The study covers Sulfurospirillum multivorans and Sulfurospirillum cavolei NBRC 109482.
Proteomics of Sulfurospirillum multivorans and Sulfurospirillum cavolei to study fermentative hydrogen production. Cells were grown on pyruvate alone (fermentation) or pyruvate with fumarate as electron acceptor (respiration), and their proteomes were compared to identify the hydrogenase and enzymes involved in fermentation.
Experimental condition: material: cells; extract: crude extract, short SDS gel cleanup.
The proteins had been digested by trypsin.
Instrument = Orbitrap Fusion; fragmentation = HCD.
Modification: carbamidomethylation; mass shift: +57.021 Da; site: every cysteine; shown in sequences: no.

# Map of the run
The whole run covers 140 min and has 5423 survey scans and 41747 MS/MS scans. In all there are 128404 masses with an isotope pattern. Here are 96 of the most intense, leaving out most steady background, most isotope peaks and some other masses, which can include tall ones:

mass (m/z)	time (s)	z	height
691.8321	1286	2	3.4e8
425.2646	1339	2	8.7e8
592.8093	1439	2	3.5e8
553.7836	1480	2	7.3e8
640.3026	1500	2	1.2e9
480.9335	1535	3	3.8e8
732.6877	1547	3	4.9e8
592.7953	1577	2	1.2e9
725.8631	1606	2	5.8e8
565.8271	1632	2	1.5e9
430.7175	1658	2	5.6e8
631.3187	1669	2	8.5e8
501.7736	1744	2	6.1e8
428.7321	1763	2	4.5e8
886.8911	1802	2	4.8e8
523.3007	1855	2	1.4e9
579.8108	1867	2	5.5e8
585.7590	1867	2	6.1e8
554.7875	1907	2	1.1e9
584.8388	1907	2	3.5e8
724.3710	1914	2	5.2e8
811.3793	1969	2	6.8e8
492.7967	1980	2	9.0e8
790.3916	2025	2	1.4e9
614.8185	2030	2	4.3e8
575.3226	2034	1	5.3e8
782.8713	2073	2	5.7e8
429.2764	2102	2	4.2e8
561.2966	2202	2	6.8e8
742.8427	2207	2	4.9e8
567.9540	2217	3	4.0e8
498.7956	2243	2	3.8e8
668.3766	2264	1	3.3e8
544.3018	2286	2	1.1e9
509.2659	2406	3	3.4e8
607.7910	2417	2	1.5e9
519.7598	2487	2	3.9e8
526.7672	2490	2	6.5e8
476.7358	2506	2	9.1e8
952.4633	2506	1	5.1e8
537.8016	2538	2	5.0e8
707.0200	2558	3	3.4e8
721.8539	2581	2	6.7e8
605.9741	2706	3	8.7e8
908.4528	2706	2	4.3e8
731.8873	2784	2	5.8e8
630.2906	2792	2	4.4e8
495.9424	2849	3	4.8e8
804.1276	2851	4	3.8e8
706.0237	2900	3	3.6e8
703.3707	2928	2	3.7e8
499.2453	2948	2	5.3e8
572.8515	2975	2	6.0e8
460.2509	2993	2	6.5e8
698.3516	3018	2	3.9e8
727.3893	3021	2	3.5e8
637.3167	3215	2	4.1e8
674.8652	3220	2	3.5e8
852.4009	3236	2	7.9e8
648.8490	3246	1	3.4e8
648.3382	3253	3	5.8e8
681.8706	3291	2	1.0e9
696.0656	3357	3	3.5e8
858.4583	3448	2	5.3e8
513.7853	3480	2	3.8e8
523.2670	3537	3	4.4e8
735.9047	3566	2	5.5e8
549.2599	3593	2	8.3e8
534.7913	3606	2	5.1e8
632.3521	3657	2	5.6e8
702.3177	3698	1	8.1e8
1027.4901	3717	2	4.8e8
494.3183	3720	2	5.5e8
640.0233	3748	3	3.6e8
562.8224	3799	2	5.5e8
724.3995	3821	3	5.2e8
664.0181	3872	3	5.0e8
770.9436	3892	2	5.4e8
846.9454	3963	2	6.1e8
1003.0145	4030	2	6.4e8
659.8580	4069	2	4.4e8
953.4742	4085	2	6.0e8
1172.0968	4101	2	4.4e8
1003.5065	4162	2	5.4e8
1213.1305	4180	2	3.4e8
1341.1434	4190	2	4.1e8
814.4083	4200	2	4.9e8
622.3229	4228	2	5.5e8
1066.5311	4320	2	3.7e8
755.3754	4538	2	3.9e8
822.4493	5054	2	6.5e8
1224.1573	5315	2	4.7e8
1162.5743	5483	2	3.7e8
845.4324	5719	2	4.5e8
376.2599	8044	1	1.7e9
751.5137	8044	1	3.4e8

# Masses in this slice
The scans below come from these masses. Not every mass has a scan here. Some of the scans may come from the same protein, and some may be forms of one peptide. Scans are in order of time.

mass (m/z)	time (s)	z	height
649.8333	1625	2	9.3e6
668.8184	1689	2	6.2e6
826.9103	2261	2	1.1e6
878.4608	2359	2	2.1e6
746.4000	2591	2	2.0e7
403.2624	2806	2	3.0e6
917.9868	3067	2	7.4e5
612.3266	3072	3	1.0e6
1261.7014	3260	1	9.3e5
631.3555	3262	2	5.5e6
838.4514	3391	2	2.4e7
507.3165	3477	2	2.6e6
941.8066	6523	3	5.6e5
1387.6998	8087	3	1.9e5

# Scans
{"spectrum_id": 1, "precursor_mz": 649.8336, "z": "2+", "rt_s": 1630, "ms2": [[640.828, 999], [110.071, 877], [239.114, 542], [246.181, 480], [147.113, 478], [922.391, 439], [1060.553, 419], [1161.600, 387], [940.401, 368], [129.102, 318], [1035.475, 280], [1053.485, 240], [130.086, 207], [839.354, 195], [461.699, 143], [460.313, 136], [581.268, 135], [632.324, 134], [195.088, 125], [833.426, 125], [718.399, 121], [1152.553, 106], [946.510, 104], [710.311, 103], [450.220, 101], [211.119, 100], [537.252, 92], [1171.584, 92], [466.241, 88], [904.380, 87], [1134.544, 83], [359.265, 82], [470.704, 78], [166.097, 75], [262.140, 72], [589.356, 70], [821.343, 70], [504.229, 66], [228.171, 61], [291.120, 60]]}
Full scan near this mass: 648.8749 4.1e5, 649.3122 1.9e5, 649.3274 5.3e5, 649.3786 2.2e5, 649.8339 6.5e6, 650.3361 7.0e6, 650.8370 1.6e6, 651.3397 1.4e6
Suggested sequence: HTNLDEETIVK
Confidence: 99%
Protein: ATP-dependent protease subunit HslV (hslV, A0AA86DY32)
Peak annotations: 110.07 is immonium H; 129.10 is y1-H2O; 130.09 is y1-NH3; 147.11 is y1; 211.12 is a2; 228.17 is y2-H2O; 239.11 is b2; 246.18 is y2; 359.27 is y3; 460.31 is y4; 461.70 is b8-H2O(2+); 466.24 is b4; 470.70 is b8(2+); 581.27 is b5; 589.36 is y5; 640.83 is parent-H2O(2+); 710.31 is b6; 718.40 is y6; 821.34 is b7-H2O; 833.43 is y7; 839.35 is b7; 922.39 is b8-H2O; 940.40 is b8; 946.51 is y8; 1035.48 is b9-H2O; 1053.49 is b9; 1060.55 is y9; 1134.54 is b10-H2O; 1152.55 is b10; 1161.60 is y10

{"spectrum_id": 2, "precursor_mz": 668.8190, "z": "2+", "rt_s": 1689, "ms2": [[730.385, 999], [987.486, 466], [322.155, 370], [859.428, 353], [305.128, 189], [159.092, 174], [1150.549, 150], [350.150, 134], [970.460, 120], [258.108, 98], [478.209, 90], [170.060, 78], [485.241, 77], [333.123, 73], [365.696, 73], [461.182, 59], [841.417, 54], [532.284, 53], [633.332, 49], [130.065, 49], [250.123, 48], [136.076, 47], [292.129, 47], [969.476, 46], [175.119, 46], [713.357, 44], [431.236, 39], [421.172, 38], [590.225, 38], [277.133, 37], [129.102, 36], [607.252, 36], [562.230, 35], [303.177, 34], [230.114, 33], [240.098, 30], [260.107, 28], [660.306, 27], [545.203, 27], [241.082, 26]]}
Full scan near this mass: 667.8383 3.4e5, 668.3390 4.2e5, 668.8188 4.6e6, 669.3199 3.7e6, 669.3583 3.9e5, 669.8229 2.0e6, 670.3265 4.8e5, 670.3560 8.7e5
Suggested sequence: WYQEPTTQQR
Confidence: 99%
Protein: Methyl-accepting chemotaxis protein (SMUL_0218, A0AA86DYB7)
Peak annotations: 136.08 is immonium Y; 159.09 is immonium W; 175.12 is y1; 230.11 is internal-TQ; 240.10 is internal-QE-H2O; 258.11 is internal-QE; 292.13 is internal-YQ; 303.18 is y2; 322.16 is a2; 350.15 is b2; 365.70 is y6(2+); 421.17 is internal-YQE; 431.24 is y3; 461.18 is b3-NH3; 478.21 is b3; 485.24 is y8-H2O(2+); 532.28 is y4; 590.23 is b4-NH3; 607.25 is b4; 633.33 is y5; 660.31 is parent-NH3(2+); 713.36 is y6-NH3; 730.39 is y6; 841.42 is y7-H2O; 859.43 is y7; 969.48 is y8-H2O; 970.46 is y8-NH3; 987.49 is y8; 1150.55 is y9

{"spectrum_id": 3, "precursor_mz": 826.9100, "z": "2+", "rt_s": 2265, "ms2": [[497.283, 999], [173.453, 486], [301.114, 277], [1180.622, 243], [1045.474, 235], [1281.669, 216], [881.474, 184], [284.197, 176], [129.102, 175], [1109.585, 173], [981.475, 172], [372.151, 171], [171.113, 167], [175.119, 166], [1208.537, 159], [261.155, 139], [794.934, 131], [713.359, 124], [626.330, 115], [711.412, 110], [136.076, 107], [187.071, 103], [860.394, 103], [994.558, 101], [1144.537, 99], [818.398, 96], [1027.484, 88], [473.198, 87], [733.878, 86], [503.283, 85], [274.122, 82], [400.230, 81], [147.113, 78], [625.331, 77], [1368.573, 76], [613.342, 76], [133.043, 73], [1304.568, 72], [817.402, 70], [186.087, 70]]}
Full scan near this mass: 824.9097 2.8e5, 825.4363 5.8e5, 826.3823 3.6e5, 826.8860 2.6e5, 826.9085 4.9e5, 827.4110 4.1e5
Suggested sequence: DANATADISYKLENK
Confidence: 99%
Protein: Methyl-accepting chemotaxis protein (SMUL_0218, A0AA86DYB7)
Peak annotations: 129.10 is y1-H2O; 136.08 is immonium Y; 147.11 is y1; 187.07 is b2; 261.16 is y2; 301.11 is b3; 372.15 is b4; 473.20 is b5; 503.28 is y4; 733.88 is y13(2+); 818.40 is parent-NH3(2+); 881.47 is y7; 994.56 is y8; 1109.59 is y9; 1180.62 is y10; 1281.67 is y11

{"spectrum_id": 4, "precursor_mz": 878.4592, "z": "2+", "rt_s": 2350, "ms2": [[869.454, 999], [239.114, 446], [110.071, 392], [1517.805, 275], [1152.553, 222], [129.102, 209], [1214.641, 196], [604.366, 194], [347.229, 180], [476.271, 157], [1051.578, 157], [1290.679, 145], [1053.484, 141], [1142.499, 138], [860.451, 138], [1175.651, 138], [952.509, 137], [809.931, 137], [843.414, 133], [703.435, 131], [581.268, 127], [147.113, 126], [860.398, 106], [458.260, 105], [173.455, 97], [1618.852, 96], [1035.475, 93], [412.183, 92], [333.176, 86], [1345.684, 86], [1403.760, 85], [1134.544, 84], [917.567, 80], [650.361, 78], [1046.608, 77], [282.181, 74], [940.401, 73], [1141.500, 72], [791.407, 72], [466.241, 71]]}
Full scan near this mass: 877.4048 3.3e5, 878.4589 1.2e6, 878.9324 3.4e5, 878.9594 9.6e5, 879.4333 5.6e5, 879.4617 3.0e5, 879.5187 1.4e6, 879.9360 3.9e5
Compared with scan 1, this peptide measures about 457.25 Da heavier. Shared peaks include that scan's b2, b4, b5, b8, b9, b10 and y1. Moved by the same mass: that scan's y2 to 703.44 (y6 here), y4 to 917.57 (y8 here), y5 to 1046.61 (y9 here), y6 to 1175.65 (y10 here), y7 to 1290.68 (y11 here).
Suggested sequence: HTNLDEETIVKESLK
Confidence: 99%
Protein: ATP-dependent protease subunit HslV (hslV, A0AA86DY32)
Peak annotations: 110.07 is immonium H; 129.10 is y1-H2O; 147.11 is y1; 239.11 is b2; 347.23 is y3; 458.26 is y4-H2O; 466.24 is b4; 476.27 is y4; 581.27 is b5; 604.37 is y5; 703.44 is y6; 809.93 is y14(2+); 869.45 is parent-H2O(2+); 917.57 is y8; 940.40 is b8; 1035.48 is b9-H2O; 1046.61 is y9; 1053.48 is b9; 1134.54 is b10-H2O; 1152.55 is b10; 1175.65 is y10; 1290.68 is y11; 1403.76 is y12; 1517.81 is y13; 1618.85 is y14
Probably co-isolated: APNEMYVTQVYKADK, charge 2, m/z 878.93; its peaks: 333.18 is y3; 412.18 is b4; 952.51 is y8; 1051.58 is y9; 1214.64 is y10; 1345.68 is y11

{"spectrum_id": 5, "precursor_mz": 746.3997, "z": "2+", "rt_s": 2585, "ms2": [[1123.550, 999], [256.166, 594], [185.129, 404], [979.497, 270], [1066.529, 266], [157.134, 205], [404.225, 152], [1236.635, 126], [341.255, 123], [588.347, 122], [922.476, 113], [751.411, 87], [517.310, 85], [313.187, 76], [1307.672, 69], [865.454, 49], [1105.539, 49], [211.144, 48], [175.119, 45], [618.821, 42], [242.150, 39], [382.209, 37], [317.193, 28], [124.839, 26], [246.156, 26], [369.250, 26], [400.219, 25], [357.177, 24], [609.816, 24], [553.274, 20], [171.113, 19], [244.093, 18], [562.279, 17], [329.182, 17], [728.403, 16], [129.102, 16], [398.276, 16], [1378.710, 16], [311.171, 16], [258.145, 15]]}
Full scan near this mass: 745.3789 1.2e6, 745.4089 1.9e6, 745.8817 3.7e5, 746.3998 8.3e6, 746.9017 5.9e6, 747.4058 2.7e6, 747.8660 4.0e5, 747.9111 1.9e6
Suggested sequence: IAAIGSGGNYAISAAR
Confidence: 99%
Protein: ATP-dependent protease subunit HslV (hslV, A0AA86DY32)
Peak annotations: 157.13 is a2; 171.11 is internal-IG; 175.12 is y1; 185.13 is b2; 242.15 is internal-AIG; 246.16 is y2; 256.17 is b3; 258.15 is internal-IGS; 313.19 is internal-AAIG; 317.19 is y3; 329.18 is internal-AIGS; 341.26 is a4; 369.25 is b4; 404.23 is y4; 517.31 is y5; 553.27 is y12-H2O(2+); 562.28 is y12(2+); 588.35 is y6; 609.82 is y13-H2O(2+); 618.82 is y13(2+); 751.41 is y7; 865.45 is y8; 922.48 is y9; 979.50 is y10; 1066.53 is y11; 1105.54 is y12-H2O; 1123.55 is y12; 1236.64 is y13; 1307.67 is y14; 1378.71 is y15

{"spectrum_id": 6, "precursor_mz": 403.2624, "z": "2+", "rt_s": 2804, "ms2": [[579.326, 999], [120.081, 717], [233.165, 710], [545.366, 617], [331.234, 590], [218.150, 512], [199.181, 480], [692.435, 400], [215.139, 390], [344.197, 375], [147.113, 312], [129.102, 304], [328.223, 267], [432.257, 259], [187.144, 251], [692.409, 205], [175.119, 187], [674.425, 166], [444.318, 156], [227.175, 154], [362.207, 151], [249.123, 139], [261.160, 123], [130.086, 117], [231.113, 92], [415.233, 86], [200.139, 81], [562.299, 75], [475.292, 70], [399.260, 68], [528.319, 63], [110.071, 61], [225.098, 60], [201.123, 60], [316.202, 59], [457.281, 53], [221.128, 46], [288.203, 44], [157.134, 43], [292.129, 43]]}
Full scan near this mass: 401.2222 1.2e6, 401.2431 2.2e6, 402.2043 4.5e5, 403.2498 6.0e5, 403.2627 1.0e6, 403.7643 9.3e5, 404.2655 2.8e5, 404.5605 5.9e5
Suggested sequence: IFTILAK
Confidence: 98%
Protein: Methyl-accepting chemotaxis protein (SMUL_0218, A0AA86DYB7)
Peak annotations: 120.08 is immonium F; 129.10 is y1-H2O; 130.09 is y1-NH3; 147.11 is y1; 187.14 is internal-TI-CO; 199.18 is internal-IL-CO; 200.14 is y2-H2O; 201.12 is y2-NH3; 215.14 is internal-TI; 218.15 is y2; 221.13 is internal-FT-CO; 227.18 is internal-IL; 231.11 is internal-FT-H2O; 233.17 is a2; 249.12 is internal-FT; 261.16 is b2; 328.22 is internal-TIL; 331.23 is y3; 344.20 is b3-H2O; 362.21 is b3; 399.26 is internal-TILA; 444.32 is y4; 457.28 is b4-H2O; 475.29 is b4; 545.37 is y5; 674.43 is y6-H2O; 692.44 is y6

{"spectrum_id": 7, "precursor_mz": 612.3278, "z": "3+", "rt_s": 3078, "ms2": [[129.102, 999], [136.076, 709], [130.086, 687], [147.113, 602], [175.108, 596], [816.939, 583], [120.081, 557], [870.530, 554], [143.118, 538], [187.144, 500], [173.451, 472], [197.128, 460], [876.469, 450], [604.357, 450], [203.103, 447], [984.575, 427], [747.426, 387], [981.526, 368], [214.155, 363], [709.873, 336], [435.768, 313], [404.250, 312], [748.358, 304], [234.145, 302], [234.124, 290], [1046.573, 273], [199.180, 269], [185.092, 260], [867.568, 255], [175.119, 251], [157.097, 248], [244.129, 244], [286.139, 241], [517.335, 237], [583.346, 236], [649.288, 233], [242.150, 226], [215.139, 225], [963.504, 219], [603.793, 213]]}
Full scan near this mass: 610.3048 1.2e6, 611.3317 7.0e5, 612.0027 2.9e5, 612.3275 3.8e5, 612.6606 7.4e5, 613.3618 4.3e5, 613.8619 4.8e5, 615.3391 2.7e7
Suggested sequence: TTTIDKEGIETELGLSK
Confidence: 99%
Protein: DUF4209 domain-containing protein (SMUL_0516, A0AA86AJP3)
Peak annotations: 129.10 is y1-H2O; 130.09 is y1-NH3; 147.11 is y1; 175.11 is a2; 185.09 is b2-H2O; 203.10 is b2; 234.15 is y2; 286.14 is b3-H2O; 404.25 is y4; 517.34 is y5; 709.87 is y13(2+); 747.43 is y7; 816.94 is y15(2+); 876.47 is y8; 1046.57 is y10

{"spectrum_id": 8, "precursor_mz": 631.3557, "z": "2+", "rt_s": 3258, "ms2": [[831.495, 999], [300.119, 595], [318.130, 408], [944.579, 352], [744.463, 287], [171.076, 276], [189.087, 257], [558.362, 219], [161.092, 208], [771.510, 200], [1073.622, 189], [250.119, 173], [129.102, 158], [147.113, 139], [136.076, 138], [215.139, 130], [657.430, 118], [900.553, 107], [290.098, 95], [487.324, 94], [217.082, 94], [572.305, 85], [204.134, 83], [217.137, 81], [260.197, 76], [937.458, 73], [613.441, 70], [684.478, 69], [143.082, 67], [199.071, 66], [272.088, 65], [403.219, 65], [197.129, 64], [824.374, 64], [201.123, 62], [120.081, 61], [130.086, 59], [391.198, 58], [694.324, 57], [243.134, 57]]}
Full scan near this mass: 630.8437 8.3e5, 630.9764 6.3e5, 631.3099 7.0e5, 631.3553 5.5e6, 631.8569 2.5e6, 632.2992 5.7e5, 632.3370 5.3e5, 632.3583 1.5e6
Suggested sequence: TSEISSVANLIK
Confidence: 99%
Protein: Methyl-accepting chemotaxis protein (SMUL_0218, A0AA86DYB7)
Peak annotations: 129.10 is y1-H2O; 130.09 is y1-NH3; 147.11 is y1; 161.09 is a2; 171.08 is b2-H2O; 189.09 is b2; 199.07 is internal-SE-H2O; 201.12 is internal-IS; 215.14 is internal-EI-CO; 217.08 is internal-SE; 243.13 is internal-EI; 260.20 is y2; 300.12 is b3-H2O; 318.13 is b3; 487.32 is y4; 558.36 is y5; 657.43 is y6; 744.46 is y7; 831.50 is y8; 944.58 is y9; 1073.62 is y10

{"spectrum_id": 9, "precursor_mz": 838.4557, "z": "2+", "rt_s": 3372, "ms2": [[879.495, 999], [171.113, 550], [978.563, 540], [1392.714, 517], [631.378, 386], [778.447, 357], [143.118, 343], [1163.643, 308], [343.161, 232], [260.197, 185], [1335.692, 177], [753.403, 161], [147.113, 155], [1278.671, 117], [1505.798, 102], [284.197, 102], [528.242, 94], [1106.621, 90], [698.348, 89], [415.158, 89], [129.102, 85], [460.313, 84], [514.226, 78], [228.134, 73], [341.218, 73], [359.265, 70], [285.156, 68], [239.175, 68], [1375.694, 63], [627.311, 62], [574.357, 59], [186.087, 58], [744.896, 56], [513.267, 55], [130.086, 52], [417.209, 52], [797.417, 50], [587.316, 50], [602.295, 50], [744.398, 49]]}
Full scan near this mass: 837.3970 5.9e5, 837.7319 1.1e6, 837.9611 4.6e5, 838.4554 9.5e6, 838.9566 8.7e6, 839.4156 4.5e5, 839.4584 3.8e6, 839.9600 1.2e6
Suggested sequence: AVIGGDGQVTFGNTVLK
Confidence: 99%
Protein: ATP-dependent protease subunit HslV (hslV, A0AA86DY32)
Peak annotations: 129.10 is y1-H2O; 130.09 is y1-NH3; 143.12 is a2; 147.11 is y1; 171.11 is b2; 186.09 is internal-GQ; 228.13 is internal-QV; 260.20 is y2; 284.20 is b3; 285.16 is internal-GQV; 341.22 is b4; 343.16 is internal-IGGD; 359.27 is y3; 460.31 is y4; 513.27 is b6; 574.36 is y5; 631.38 is y6; 698.35 is b8; 744.40 is y15-H2O(2+); 744.90 is y15-NH3(2+); 753.40 is y15(2+); 778.45 is y7; 797.42 is b9; 879.50 is y8; 978.56 is y9; 1106.62 is y10; 1163.64 is y11; 1278.67 is y12; 1335.69 is y13; 1375.69 is y14-NH3; 1392.71 is y14; 1505.80 is y15

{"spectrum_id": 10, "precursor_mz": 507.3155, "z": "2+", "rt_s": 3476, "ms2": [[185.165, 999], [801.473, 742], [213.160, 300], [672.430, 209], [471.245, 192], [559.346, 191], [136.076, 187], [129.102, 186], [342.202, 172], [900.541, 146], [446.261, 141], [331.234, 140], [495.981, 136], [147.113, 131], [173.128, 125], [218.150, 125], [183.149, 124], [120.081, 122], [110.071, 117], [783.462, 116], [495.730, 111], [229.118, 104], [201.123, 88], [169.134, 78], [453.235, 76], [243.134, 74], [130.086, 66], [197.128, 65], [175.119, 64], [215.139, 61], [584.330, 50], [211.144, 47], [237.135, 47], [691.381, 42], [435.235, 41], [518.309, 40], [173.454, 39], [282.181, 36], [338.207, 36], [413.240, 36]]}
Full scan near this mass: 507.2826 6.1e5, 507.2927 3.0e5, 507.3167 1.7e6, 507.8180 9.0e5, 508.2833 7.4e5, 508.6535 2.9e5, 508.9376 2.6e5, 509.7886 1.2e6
Suggested sequence: LVEILDIAK
Confidence: 99%
Protein: DUF4209 domain-containing protein (SMUL_0516, A0AA86AJP3)
Peak annotations: 129.10 is y1-H2O; 130.09 is y1-NH3; 147.11 is y1; 185.17 is a2; 201.12 is y2-NH3; 213.16 is b2; 215.14 is internal-EI-CO; 218.15 is y2; 229.12 is internal-VE; 243.13 is internal-EI; 331.23 is y3; 342.20 is b3; 413.24 is internal-LDIA; 446.26 is y4; 471.25 is internal-EILD; 559.35 is y5; 672.43 is y6; 783.46 is y7-H2O; 801.47 is y7; 900.54 is y8

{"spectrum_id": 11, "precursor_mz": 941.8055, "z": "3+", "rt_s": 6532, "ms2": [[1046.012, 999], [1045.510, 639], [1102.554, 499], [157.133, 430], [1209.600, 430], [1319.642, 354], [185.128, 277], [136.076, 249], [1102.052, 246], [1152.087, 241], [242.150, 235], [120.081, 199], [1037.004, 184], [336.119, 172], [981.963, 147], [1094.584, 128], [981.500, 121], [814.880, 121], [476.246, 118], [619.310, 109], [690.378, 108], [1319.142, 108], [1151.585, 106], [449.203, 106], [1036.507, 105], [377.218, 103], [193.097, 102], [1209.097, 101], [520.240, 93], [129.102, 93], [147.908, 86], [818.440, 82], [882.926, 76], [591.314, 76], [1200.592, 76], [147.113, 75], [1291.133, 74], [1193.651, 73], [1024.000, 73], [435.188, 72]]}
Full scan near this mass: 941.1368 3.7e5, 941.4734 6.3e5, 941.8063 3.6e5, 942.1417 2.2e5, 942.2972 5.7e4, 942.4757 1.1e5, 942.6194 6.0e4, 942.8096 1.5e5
Suggested sequence: QHCHLCGKEISQMSVADIIEQVLK
Confidence: 30%
Competing matches: VRYLGTSNDTTYGLTKSNTIAQYEK - 10%; other - 60%
More than one peptide fits the precursor and some of the fragments.
Peak annotations for the first candidate: 129.10 is y1-H2O; 147.11 is y1

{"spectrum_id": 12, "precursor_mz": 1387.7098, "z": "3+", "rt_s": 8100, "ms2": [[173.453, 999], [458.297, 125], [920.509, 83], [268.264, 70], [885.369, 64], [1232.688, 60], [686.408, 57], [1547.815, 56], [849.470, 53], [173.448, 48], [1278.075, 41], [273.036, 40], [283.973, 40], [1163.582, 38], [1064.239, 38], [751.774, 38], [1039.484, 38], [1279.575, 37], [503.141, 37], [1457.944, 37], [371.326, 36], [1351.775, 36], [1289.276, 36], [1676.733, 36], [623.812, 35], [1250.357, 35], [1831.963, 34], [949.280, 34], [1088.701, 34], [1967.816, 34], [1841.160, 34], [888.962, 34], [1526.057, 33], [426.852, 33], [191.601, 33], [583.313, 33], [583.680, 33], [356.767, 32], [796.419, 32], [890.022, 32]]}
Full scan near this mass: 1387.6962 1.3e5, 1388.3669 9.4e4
Suggested sequence: unidentified

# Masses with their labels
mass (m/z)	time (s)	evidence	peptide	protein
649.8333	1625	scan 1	HTNLDEETIVK	hslV
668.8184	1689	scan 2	WYQEPTTQQR	Methyl-accepting chemotaxis protein (A0AA86DYB7)
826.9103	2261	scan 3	DANATADISYKLENK	Methyl-accepting chemotaxis protein (A0AA86DYB7)
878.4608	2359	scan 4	HTNLDEETIVKESLK	hslV
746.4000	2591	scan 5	IAAIGSGGNYAISAAR	hslV
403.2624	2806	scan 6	IFTILAK	Methyl-accepting chemotaxis protein (A0AA86DYB7)
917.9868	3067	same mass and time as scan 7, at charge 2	TTTIDKEGIETELGLSK	DUF4209 domain-containing protein (A0AA86AJP3)
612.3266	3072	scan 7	TTTIDKEGIETELGLSK	DUF4209 domain-containing protein (A0AA86AJP3)
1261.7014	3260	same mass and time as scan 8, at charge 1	TSEISSVANLIK	Methyl-accepting chemotaxis protein (A0AA86DYB7)
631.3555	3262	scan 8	TSEISSVANLIK	Methyl-accepting chemotaxis protein (A0AA86DYB7)
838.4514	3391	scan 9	AVIGGDGQVTFGNTVLK	hslV
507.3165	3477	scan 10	LVEILDIAK	DUF4209 domain-containing protein (A0AA86AJP3)
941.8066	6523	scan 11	QHCHLCGKEISQMSVADIIEQVLK (only a guess)	-
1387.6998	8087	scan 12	no label	-

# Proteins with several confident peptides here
- Scans 1, 4, 5 and 9: 4 peptides of ATP-dependent protease subunit HslV (hslV, A0AA86DY32). These scans cover residues 16-32, 124-139 and 144-158 of its 181 residues.
- Scans 2, 3, 6 and 8: 4 peptides of Methyl-accepting chemotaxis protein (SMUL_0218, A0AA86DYB7). These scans cover residues 240-251, 344-365 and 399-408 of its 482 residues.
- Scans 7 and 10: 2 peptides of DUF4209 domain-containing protein (SMUL_0516, A0AA86AJP3). These scans cover residues 193-201 and 506-522 of its 592 residues.